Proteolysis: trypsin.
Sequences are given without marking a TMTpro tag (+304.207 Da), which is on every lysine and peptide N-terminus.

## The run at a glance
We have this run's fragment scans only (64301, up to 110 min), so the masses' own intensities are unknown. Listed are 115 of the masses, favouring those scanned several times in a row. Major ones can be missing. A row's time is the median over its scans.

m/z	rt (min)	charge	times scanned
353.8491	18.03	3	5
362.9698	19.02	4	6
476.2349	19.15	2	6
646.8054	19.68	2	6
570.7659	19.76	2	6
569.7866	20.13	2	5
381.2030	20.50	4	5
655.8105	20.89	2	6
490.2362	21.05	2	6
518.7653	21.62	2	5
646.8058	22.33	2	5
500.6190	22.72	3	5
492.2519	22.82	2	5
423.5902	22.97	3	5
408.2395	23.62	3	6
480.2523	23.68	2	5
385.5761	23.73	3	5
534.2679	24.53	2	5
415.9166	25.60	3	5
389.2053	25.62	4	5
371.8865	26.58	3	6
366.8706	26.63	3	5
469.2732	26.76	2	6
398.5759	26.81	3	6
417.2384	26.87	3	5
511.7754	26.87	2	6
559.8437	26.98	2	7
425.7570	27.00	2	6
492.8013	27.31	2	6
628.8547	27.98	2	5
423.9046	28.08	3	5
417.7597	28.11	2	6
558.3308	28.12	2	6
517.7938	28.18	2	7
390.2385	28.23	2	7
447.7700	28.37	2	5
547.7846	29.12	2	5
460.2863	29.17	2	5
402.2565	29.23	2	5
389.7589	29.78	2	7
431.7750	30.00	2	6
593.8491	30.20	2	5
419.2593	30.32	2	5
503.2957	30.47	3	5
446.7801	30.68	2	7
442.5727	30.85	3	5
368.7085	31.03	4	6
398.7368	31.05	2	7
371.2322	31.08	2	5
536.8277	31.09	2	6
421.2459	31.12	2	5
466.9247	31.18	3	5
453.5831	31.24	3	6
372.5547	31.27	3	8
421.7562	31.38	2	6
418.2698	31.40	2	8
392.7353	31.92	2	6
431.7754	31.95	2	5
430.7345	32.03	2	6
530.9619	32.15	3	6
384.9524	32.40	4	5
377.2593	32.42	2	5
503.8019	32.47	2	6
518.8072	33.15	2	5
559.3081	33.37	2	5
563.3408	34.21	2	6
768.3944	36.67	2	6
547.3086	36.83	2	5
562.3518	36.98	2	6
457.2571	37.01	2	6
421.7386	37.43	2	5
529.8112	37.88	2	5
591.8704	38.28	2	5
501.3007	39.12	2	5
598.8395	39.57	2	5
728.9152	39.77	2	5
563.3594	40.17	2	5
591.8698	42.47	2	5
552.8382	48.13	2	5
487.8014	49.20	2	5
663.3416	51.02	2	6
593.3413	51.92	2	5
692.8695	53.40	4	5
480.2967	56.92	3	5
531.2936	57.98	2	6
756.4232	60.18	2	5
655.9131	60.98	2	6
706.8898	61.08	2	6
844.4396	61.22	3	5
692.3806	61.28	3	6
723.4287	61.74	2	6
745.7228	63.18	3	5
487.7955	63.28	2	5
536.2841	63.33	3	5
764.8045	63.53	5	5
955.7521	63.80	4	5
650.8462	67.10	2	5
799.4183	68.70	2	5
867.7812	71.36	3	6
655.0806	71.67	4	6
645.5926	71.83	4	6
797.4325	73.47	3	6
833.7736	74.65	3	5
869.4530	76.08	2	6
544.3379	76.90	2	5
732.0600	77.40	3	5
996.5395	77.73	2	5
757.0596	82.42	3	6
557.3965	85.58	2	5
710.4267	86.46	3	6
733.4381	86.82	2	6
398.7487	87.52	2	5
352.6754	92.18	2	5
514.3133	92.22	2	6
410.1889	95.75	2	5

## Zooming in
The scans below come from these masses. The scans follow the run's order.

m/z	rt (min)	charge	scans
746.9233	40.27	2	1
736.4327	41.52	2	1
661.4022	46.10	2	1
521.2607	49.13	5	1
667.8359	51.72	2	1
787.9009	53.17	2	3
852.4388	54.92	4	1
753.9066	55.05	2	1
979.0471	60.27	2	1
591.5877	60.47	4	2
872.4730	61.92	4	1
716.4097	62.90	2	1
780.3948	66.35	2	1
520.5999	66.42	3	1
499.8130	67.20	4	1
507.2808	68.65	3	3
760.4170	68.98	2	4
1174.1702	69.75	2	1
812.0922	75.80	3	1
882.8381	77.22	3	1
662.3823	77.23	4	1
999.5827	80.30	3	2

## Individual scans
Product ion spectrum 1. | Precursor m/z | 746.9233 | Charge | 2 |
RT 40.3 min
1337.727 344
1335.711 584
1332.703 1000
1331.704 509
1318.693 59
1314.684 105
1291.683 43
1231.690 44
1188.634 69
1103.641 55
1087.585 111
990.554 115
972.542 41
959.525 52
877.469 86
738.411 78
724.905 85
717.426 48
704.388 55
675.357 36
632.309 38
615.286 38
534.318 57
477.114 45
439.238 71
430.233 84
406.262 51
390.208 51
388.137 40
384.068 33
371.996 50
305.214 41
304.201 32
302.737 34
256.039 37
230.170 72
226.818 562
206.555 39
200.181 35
Match: TQNQTLIQSR (99%)
Assigned peaks: tag ion 305.214, y_3 390.208, b_1 406.262, b_2 534.318, y_6 717.426, p-NH3++ 738.411, b_5 877.469, y_8 959.525, b_6-H2O 972.542, b_6 990.554, y_9 1087.585, b_7 1103.641, b_8 1231.690

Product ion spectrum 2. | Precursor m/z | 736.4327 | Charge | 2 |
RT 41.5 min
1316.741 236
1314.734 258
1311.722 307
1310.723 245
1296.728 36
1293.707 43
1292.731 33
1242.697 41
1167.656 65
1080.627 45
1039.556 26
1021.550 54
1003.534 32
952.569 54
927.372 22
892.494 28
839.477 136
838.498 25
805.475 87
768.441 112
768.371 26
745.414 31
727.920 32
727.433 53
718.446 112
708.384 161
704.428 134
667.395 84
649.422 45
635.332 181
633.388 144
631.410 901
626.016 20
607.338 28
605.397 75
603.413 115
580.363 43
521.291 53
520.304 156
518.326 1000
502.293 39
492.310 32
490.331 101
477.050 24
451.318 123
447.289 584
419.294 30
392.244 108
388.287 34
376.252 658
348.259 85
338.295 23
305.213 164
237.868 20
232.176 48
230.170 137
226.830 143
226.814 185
Match: SQIATSQ(+0.98)K (99%)
Assigned peaks: tag ion 305.213, b_1 392.244, y_1 451.318, a_2 492.310, b_2-H2O 502.293, b_2 520.304, y_2 580.363, a_3 605.397, b_3 633.388, y_3 667.395, b_4 704.428, p-H2O++ 727.433, p-NH3++ 727.920, y_4 768.441, b_5 805.475, y_5 839.477, b_6 892.494, y_6 952.569, b_7-H2O 1003.534, b_7 1021.550, y_7 1080.627

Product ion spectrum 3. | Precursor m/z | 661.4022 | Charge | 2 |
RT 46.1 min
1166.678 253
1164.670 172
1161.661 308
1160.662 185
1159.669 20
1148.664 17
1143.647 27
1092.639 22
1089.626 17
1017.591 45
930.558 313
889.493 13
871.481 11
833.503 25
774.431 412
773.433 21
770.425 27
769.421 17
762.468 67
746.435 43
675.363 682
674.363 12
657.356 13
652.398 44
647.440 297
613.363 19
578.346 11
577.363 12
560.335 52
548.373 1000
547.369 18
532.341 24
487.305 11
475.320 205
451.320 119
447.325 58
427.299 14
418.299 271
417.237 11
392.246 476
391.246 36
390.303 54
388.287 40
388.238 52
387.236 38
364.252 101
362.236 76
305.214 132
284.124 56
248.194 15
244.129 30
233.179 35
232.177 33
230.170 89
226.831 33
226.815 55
Match: SPADVPK (99%)
Assigned peaks: int PAD 284.124, tag ion 305.214, a_1 364.252, b_1 392.246, y_1 451.320, a_3 532.341, y_2 548.373, b_3 560.335, y_3 647.440, p-H2O++ 652.398, b_4-H2O 657.356, b_4 675.363, a_5 746.435, y_4 762.468, b_5 774.431, y_5 833.503, b_6 871.481, y_6 930.558

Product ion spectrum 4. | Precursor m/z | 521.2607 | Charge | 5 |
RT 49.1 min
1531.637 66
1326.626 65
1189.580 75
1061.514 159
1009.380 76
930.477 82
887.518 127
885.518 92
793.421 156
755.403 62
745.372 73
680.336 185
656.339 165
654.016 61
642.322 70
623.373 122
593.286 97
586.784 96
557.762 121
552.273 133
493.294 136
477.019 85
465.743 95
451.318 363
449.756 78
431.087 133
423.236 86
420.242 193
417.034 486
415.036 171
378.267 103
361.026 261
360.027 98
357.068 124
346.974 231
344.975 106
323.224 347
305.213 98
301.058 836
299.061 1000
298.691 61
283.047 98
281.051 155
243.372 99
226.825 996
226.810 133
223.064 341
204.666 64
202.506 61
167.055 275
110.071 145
Match: NAGTGQDNLTHQMHLQETFR (90%)
Assigned peaks: immonium H 110.071, tag ion 305.213, y_3 423.236, y_7++ 465.743, y_4 552.273, y_9-NH3++ 586.784, y_5 680.336, y_6 793.421, y_7 930.477, y_8 1061.514, y_9 1189.580, y_10 1326.626

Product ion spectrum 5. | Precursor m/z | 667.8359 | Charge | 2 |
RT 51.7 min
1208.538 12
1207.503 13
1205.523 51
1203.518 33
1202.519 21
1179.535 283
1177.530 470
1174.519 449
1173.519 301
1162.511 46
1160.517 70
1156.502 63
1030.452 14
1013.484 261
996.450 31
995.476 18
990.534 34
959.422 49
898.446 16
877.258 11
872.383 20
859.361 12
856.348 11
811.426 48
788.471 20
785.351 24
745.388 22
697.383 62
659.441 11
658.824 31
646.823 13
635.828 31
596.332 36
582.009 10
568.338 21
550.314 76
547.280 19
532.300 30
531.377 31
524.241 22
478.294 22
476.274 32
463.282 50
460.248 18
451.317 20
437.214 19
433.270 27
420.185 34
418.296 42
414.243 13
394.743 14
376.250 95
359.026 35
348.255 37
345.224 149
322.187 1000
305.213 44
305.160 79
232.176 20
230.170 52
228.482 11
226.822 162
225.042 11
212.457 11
Match: ASSFNSDFR (99%)
Assigned peaks: y_2-NH3 305.160, tag ion 305.213, y_2 322.187, a_1 348.255, b_1 376.250, y_3-NH3 420.185, y_3 437.214, b_2 463.282, y_4 524.241, b_3-H2O 532.300, b_3 550.314, p-H2O++ 658.824, b_4 697.383, y_6 785.351, b_5 811.426, y_7 872.383, y_8 959.422, b_7-H2O 995.476, b_7-NH3 996.450, b_7 1013.484

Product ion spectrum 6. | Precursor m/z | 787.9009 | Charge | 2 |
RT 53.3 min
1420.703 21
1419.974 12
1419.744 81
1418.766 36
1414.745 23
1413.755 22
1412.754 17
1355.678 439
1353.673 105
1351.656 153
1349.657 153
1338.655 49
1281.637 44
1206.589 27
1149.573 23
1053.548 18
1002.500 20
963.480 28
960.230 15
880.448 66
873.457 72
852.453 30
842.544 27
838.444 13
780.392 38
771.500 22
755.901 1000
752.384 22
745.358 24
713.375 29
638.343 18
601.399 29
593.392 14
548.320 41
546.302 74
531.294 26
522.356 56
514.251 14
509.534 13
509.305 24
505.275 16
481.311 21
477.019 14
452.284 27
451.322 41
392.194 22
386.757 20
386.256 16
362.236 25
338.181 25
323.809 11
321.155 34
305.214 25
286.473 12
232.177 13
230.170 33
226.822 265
Match: GFEGGQM(+15.99)PLYR (90%)
Assigned peaks: tag ion 305.214, y_2-NH3 321.155, y_2 338.181, b_1 362.236, a_2 481.311, b_2 509.305, y_4-NH3 531.294, y_4 548.320, b_3 638.343, b_5 752.384, p-CH4SO++ 755.901, a_6 852.453, y_8-CH4SO 873.457, b_6 880.448, b_7-CH4SO 963.480, y_9-CH4SO 1002.500, y_10-CH4SO 1149.573

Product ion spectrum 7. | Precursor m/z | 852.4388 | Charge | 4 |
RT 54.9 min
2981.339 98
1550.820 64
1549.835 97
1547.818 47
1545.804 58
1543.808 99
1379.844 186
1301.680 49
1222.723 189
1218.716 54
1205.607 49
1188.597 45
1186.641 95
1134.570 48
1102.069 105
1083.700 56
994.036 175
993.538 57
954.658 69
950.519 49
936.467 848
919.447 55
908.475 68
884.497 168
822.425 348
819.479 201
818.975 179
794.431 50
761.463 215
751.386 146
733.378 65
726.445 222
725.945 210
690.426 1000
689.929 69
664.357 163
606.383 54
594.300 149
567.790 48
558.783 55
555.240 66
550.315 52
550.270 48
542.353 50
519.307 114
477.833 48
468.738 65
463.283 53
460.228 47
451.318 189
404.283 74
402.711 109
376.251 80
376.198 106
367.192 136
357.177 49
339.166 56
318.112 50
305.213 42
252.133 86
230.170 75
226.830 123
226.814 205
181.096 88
Match: ASSNSANPTASESMMDAAPAQEAKK (99%)
Assigned peaks: tag ion 305.213, int MDA 318.112, int PTAS 357.177, b_1 376.251, y_1 451.318, b_2 463.283, y_3++ 477.833, y_4++ 542.353, b_3 550.315, y_5++ 606.383, b_4 664.357, y_7++ 690.426, y_8++ 725.945, y_8++ iso1 726.445, b_5-H2O 733.378, b_5 751.386, y_9++ 761.463, a_6 794.431, y_10++ 818.975, y_10++ iso1 819.479, b_6 822.425, y_11++ 884.497, a_7 908.475, b_7-NH3 919.447, b_7 936.467, y_3 954.658, y_13++ 993.538, y_4 1083.700, b_9 1134.570, b_10 1205.607, y_7 1379.844

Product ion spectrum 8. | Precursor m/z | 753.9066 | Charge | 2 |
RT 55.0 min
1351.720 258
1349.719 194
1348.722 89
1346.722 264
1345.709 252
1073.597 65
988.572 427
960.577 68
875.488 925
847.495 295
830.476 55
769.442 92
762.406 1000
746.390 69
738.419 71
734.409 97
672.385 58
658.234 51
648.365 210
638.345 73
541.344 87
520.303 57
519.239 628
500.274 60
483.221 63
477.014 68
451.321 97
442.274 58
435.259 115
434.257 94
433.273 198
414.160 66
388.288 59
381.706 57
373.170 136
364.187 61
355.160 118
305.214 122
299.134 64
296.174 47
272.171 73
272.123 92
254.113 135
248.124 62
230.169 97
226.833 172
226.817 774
Match: GASQNIIPSSTGA (99%)
Assigned peaks: y_3 248.124, int PSS-H2O 254.113, int PSS 272.123, tag ion 305.214, int PSST 373.170, b_2 433.273, y_6 519.239, b_3 520.303, b_4 648.365, a_5 734.409, b_5 762.406, a_6 847.495, b_6 875.488, a_7 960.577, b_7 988.572

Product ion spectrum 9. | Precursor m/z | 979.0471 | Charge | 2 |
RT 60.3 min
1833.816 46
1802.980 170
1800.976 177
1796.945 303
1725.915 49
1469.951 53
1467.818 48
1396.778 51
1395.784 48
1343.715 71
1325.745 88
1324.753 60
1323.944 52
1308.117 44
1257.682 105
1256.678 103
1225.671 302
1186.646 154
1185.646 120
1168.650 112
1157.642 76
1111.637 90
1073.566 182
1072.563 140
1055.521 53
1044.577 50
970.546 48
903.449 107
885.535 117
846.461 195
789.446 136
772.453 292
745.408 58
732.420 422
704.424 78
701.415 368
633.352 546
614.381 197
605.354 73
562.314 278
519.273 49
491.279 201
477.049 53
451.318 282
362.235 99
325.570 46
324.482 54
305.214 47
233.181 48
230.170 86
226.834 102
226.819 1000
Match: GEAAVGGPEIASYK (99%)
Assigned peaks: tag ion 305.214, b_1 362.235, y_1 451.318, b_2 491.279, b_3 562.314, a_4 605.354, y_2 614.381, b_4 633.352, y_3 701.415, a_5 704.424, b_5 732.420, y_4 772.453, b_6 789.446, b_7 846.461, y_5 885.535, p-NH3++ 970.546, b_9 1072.563, b_9 iso1 1073.566, y_7 1111.637, a_10 1157.642, y_8 1168.650, b_10 1185.646, b_10 iso1 1186.646, y_9 1225.671, b_11 1256.678, b_11 iso1 1257.682, y_10 1324.753, y_10 iso1 1325.745, b_12 1343.715, y_11 1395.784, y_11 iso1 1396.778

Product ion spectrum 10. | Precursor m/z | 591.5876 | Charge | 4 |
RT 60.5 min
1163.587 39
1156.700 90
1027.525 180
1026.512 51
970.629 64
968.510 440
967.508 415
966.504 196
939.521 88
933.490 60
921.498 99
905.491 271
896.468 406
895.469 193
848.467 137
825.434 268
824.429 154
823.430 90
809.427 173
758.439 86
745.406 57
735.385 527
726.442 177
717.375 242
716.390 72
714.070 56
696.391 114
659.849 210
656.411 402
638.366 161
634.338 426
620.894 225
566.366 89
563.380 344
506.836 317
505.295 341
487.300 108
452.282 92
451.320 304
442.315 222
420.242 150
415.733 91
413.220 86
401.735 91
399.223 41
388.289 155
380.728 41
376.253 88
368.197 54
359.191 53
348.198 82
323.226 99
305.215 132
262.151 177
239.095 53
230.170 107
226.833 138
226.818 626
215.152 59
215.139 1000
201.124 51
Match: DVDTLGM(+15.99)ADIEKK (99%)
Assigned peaks: tag ion 305.215, b_1 420.242, y_2++ 442.315, y_1 451.320, y_3++ 506.836, y_4++ 563.380, y_5++ 620.894, b_3 634.338, y_6++ 656.411, b_4-H2O 717.375, y_8-CH4SO++ 726.442, b_4 735.385, y_8++ 758.439, b_5 848.467, b_6 905.491

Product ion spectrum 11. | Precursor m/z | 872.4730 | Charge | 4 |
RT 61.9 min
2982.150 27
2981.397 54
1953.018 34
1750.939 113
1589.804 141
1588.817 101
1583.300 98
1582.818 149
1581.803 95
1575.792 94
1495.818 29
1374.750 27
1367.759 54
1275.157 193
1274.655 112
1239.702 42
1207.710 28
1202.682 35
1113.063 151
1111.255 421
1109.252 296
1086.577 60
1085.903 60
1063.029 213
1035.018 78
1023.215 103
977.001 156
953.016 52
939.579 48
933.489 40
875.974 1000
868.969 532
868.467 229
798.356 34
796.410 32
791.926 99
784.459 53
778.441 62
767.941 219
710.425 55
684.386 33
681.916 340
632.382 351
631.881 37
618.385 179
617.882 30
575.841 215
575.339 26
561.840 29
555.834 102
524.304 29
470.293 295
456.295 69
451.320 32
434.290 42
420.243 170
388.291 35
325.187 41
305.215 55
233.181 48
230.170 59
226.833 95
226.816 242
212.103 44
Match: DSKPNIVGDSDPASQQENEFLKR (99%)
Assigned peaks: int PN 212.103, tag ion 305.215, int PNI 325.187, b_1 420.243, y_4++ 434.290, b_3++ 470.293, y_6++ 555.834, b_5++ 575.841, b_6++ 632.382, b_7++ 681.916, y_8++ 684.386, b_8++ 710.425, b_9++ 767.941, y_10++ 791.926, b_11++ 868.969, y_12++ 875.974, y_13++ 933.489, b_3 939.579, b_13++ 953.016, y_14++ 977.001, y_22+++ 1023.215, y_16++ 1063.029, y_7 1239.702, y_20++ 1274.655, y_20++ iso1 1275.157, y_8 1367.759, y_9 1495.818, y_12 1750.939, y_14 1953.018

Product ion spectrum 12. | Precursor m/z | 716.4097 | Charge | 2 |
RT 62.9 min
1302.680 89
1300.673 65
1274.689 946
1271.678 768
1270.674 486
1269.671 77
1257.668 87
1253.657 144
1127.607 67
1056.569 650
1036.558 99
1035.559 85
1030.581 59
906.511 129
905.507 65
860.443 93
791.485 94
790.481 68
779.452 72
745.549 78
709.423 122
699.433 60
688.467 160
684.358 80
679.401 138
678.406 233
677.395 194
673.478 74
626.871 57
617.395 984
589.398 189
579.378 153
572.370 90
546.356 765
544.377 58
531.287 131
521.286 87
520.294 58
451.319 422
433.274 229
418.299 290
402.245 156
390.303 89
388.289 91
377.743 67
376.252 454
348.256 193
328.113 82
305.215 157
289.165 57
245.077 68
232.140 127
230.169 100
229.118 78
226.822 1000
Match: APVSLEELNR (98%)
Assigned peaks: y_2 289.165, tag ion 305.215, a_1 348.256, b_1 376.252, y_3 402.245, y_4 531.287, a_3 544.377, b_3 572.370, y_7 860.443, b_7 1030.581, y_9 1056.569
Probable co-eluting peptide: QLMLDETQTAEQK, charge 3, m/z 715.06; its peaks: y_1 451.319, b_2 546.356, y_2 579.378, b_3 677.395, y_4 779.452, b_4 790.481, b_5 905.507

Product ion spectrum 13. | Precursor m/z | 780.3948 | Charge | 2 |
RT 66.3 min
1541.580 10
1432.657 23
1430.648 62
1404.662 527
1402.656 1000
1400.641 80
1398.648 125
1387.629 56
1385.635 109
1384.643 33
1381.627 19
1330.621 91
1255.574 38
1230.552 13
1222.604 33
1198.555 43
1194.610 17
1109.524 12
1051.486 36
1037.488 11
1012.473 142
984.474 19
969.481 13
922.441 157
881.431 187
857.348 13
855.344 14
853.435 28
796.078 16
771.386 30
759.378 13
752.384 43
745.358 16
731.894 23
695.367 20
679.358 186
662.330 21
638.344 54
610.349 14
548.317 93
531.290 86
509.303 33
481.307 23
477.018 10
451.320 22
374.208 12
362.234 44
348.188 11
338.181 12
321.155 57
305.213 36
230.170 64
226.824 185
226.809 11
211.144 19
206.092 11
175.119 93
Against scan 6, the neutral mass is about 15.01 Da lighter. The peaks in common include scan 6's b_1, b_2, b_3, b_5, y_2 and y_4.
Match: GFEGGQ(+0.98)MPLYR (99%)
Assigned peaks: y_1 175.119, tag ion 305.213, y_2-NH3 321.155, y_2 338.181, b_1 362.234, int PLY 374.208, a_2 481.307, b_2 509.303, y_4-NH3 531.290, y_4 548.317, a_3 610.349, b_3 638.344, y_5-NH3 662.330, y_5 679.358, b_4 695.367, b_5 752.384, p-H2O++ 771.386, a_6 853.435, b_6 881.431, y_8 922.441, a_7 984.474, b_7 1012.473, y_9 1051.486, b_8 1109.524, a_9 1194.610, y_10 1198.555, b_9 1222.604

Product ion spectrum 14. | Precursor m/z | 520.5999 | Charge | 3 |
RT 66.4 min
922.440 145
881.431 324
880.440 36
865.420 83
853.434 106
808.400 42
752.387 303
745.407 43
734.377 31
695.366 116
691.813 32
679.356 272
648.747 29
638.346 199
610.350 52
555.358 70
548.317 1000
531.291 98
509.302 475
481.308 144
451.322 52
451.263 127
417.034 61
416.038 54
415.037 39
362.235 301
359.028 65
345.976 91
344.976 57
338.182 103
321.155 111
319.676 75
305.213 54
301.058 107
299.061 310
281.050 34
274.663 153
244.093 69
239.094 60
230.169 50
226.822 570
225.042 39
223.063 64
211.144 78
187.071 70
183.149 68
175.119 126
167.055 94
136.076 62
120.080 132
Same neutral mass as scan 13, in a different charge state and at about the same time. Recurring here: that scan's b_4, b_5, b_6, y_1, y_2, y_4, y_5 and y_8.
Match: GFEGGQ(+0.98)MPLYR (99%)
Assigned peaks: immonium F 120.080, immonium Y 136.076, y_1 175.119, int PL-CO 183.149, int EG 187.071, int PL 211.144, int EGG 244.093, y_4++ 274.663, tag ion 305.213, y_2-NH3 321.155, y_2 338.182, b_1 362.235, y_3 451.263, a_2 481.308, b_2 509.302, y_4-NH3 531.291, y_4 548.317, a_3 610.350, b_3 638.346, y_5 679.356, b_4 695.366, b_5-H2O 734.377, b_5 752.387, y_6 808.400, a_6 853.434, y_7 865.420, b_6 881.431, y_8 922.440

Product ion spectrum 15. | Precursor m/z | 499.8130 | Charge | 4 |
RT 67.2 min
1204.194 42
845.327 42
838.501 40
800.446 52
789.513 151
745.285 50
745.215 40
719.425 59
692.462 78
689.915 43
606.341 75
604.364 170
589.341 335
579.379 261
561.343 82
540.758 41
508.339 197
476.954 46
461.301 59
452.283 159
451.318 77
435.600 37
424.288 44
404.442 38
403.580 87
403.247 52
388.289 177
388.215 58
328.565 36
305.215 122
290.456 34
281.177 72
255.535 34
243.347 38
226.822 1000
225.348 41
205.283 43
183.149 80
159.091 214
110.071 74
Match: FHWKPLAGK (99%)
Assigned peaks: immonium H 110.071, immonium W 159.091, tag ion 305.215, b_3++ 388.215, b_4+++ 403.247, a_1 424.288, b_5+++ 435.600, y_1 451.318, b_1 452.283, y_2 508.339, a_2 561.343, y_3 579.379, b_2 589.341, b_4++ 604.364, y_4 692.462, y_5 789.513

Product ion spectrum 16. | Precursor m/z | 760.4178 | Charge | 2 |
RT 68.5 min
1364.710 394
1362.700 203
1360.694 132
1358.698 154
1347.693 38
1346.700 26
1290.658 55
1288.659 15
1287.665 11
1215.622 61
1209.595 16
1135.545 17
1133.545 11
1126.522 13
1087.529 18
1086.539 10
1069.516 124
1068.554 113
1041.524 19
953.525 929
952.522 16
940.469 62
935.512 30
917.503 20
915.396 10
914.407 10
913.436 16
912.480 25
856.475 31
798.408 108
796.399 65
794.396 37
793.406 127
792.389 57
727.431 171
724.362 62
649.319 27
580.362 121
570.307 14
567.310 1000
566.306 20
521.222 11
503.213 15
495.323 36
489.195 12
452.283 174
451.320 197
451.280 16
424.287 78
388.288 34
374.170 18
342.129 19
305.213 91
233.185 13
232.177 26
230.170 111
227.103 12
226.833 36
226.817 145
Match: FDPEFEK (99%)
Assigned peaks: int PE 227.103, tag ion 305.213, int DPE 342.129, int PEF 374.170, a_1 424.287, y_1 451.320, b_1 452.283, int DPEF 489.195, int PEFE 503.213, b_2 567.310, y_2 580.362, y_3 727.431, b_4 793.406, y_4 856.475, a_5 912.480, y_5-H2O 935.512, b_5 940.469, y_5 953.525, a_6 1041.524, y_6 1068.554, b_6 1069.516

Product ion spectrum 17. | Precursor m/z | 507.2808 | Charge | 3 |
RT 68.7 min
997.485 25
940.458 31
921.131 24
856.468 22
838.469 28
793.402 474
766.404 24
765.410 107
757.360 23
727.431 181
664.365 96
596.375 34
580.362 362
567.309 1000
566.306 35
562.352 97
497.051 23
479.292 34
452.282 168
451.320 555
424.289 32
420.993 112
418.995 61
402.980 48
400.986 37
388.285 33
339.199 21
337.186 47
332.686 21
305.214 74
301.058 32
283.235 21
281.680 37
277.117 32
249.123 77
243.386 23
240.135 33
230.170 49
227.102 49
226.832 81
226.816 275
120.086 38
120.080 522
The same neutral mass as scan 16, in a different charge state and at about the same time. The peaks in common include that scan's b_1, b_2, b_4, y_1, y_2, y_3 and y_4.
Match: FDPEFEK (99%)
Assigned peaks: immonium F 120.080, int PE 227.102, int EF-CO 249.123, int EF 277.117, y_2-H2O++ 281.680, tag ion 305.214, a_1 424.289, y_1 451.320, b_1 452.282, y_2-H2O 562.352, b_2 567.309, y_2 580.362, b_3 664.365, y_3 727.431, a_4 765.410, b_4 793.402, y_4-H2O 838.469, y_4 856.468

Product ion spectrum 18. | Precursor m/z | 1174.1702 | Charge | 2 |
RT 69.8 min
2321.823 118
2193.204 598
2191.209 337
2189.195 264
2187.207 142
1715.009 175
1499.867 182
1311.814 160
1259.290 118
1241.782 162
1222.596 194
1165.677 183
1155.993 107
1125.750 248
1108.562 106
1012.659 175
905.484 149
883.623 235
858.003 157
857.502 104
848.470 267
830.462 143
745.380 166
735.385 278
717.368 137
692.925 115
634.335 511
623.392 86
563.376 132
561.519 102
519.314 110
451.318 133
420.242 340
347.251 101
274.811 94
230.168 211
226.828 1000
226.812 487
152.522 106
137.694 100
Compared with scan 10, the neutral mass is about 16.00 Da lighter. Recurring here: that scan's b_1, b_3, b_4, b_5, b_6 and y_1.
Match: DVDTLGMADIEKK (99%)
Assigned peaks: b_1 420.242, y_1 451.318, b_2 519.314, b_3 634.335, b_4-H2O 717.368, b_4 735.385, b_5-H2O 830.462, b_5 848.470, y_10++ 857.502, y_10++ iso1 858.003, y_2 883.623, b_6 905.484, y_3 1012.659, y_4 1125.750, p-NH3++ 1165.677, b_9 1222.596, y_6 1311.814, y_8 1499.867

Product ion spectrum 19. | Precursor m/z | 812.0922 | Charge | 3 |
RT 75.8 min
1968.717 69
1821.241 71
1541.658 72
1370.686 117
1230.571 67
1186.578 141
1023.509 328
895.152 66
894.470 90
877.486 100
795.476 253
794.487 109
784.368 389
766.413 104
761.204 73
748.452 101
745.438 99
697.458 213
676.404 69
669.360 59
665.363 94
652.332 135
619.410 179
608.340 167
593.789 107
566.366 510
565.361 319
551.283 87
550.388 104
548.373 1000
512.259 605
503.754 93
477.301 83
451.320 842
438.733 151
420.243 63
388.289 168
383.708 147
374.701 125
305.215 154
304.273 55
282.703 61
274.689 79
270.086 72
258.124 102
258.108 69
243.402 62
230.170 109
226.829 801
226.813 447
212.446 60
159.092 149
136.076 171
Match: TAMGTQEYLAWEEAPK picked at isotope +1 (99%)
Assigned peaks: immonium Y 136.076, immonium W 159.092, y_2++ 274.689, tag ion 305.215, y_1 451.320, b_2 477.301, y_2 548.373, b_3 608.340, y_3 619.410, b_4 665.363, y_4 748.452, b_5 766.413, y_5 877.486, b_6 894.470, b_7 1023.509, b_8 1186.578, b_10 1370.686

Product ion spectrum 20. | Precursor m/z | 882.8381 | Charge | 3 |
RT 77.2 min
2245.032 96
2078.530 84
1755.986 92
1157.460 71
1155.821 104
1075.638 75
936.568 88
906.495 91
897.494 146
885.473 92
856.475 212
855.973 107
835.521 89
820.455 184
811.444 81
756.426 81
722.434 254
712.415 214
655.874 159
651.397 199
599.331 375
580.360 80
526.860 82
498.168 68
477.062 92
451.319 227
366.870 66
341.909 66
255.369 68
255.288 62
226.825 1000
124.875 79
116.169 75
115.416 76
Match: KDTEDIISEATLAAEK (99%)
Assigned peaks: y_1 451.319, y_2 580.360, b_5++ 599.331, y_3 651.397, b_6++ 655.874, b_7++ 712.415, y_4 722.434, b_9-H2O++ 811.444, b_9++ 820.455, y_5 835.521, b_10++ 855.973, b_10++ iso1 856.475, b_11-H2O++ 897.494, b_11++ 906.495, y_6 936.568

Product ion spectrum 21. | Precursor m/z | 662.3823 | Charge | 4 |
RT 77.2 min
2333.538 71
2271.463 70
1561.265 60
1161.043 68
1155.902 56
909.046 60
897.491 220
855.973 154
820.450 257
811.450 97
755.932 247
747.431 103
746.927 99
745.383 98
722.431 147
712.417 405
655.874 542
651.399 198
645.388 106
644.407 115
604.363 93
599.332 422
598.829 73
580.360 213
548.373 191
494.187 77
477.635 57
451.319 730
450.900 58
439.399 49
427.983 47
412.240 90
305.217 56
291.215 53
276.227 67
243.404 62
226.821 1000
The same neutral mass as scan 20, at another charge and at about the same time. Recurring here: that scan's b_6++, b_7++, b_9++, b_10++, y_1, y_2, y_3 and y_4.
Match: KDTEDIISEATLAAEK (99%)
Assigned peaks: y_1 451.319, y_2 580.360, b_5++ 599.332, y_3 651.399, b_6++ 655.874, b_7++ 712.417, y_4 722.431, b_8-H2O++ 746.927, b_8-H2O++ iso1 747.431, b_8++ 755.932, b_9-H2O++ 811.450, b_9++ 820.450, b_10++ 855.973, b_11-H2O++ 897.491

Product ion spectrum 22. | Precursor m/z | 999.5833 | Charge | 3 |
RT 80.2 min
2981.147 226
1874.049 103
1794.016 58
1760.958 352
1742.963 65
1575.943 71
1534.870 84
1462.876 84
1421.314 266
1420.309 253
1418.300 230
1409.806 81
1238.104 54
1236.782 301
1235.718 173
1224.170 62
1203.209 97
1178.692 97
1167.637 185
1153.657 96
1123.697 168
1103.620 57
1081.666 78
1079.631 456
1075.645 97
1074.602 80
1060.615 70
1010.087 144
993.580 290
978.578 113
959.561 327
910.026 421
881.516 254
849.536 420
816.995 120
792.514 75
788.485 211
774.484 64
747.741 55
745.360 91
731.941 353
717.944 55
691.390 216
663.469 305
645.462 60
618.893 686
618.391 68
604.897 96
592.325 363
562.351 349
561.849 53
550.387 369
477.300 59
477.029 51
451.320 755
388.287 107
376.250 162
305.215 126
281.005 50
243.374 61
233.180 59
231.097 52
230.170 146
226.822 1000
Match: ATDVKLPELGEGVTEGELVK (99%)
Assigned peaks: int TE 231.097, tag ion 305.215, b_1 376.250, y_1 451.320, b_2 477.300, y_2 550.387, b_5++ 562.351, b_3 592.325, b_6++ 618.893, y_3-H2O 645.462, y_3 663.469, b_4 691.390, b_8++ 731.941, b_9++ 788.485, y_4 792.514, b_10++ 816.995, y_5 849.536, b_11++ 881.516, b_12++ 910.026, b_13++ 959.561, y_6 978.578, p-H2O+++ 993.580, b_14++ 1010.087, b_15++ 1074.602, y_7 1079.631, b_5 1123.697, b_17++ 1167.637, y_8 1178.692, y_17++ 1203.209, b_18++ 1224.170, y_9 1235.718, b_6 1236.782, b_8 1462.876, y_12 1534.870, b_9 1575.943, y_14-H2O 1742.963, y_14 1760.958, y_15 1874.049

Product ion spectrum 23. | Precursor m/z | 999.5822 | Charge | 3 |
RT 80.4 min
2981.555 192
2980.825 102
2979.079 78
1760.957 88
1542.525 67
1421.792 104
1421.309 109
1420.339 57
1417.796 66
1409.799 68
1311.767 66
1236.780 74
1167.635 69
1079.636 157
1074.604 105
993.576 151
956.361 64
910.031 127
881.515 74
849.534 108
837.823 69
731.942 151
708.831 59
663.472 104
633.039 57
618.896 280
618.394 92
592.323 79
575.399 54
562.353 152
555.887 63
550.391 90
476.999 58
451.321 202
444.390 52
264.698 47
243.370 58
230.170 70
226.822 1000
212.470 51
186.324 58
The same precursor as scan 22 and at about the same time. The peaks in common include scan 22's b_15++, b_17++, y_1, y_2, y_3, y_5, y_7 and y_14.
Match: ATDVKLPELGEGVTEGELVK (99%)
Assigned peaks: y_1 451.321, y_2 550.391, b_5++ 562.353, b_3 592.323, b_6++ 618.896, y_3 663.472, b_8++ 731.942, y_5 849.534, b_11++ 881.515, b_12++ 910.031, p-H2O+++ 993.576, b_15++ 1074.604, y_7 1079.636, b_17++ 1167.635, b_6 1236.780, y_11 1421.792, y_14 1760.957

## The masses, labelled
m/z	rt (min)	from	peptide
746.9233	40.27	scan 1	TQNQTLIQSR
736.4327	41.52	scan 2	SQIATSQ(+0.98)K
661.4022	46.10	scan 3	SPADVPK
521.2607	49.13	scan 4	NAGTGQDNLTHQMHLQETFR
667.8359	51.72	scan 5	ASSFNSDFR
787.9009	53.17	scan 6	GFEGGQM(+15.99)PLYR
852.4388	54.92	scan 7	ASSNSANPTASESMMDAAPAQEAKK
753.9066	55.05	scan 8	GASQNIIPSSTGA
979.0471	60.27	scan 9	GEAAVGGPEIASYK
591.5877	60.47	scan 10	DVDTLGM(+15.99)ADIEKK
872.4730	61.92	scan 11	DSKPNIVGDSDPASQQENEFLKR
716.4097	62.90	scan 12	APVSLEELNR
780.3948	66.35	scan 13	GFEGGQ(+0.98)MPLYR
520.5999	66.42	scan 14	GFEGGQ(+0.98)MPLYR
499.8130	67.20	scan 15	FHWKPLAGK
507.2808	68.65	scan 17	FDPEFEK
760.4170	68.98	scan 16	FDPEFEK
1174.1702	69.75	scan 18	DVDTLGMADIEKK
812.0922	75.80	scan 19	TAMGTQEYLAWEEAPK picked at isotope +1
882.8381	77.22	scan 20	KDTEDIISEATLAAEK
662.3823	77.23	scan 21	KDTEDIISEATLAAEK
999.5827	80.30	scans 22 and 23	ATDVKLPELGEGVTEGELVK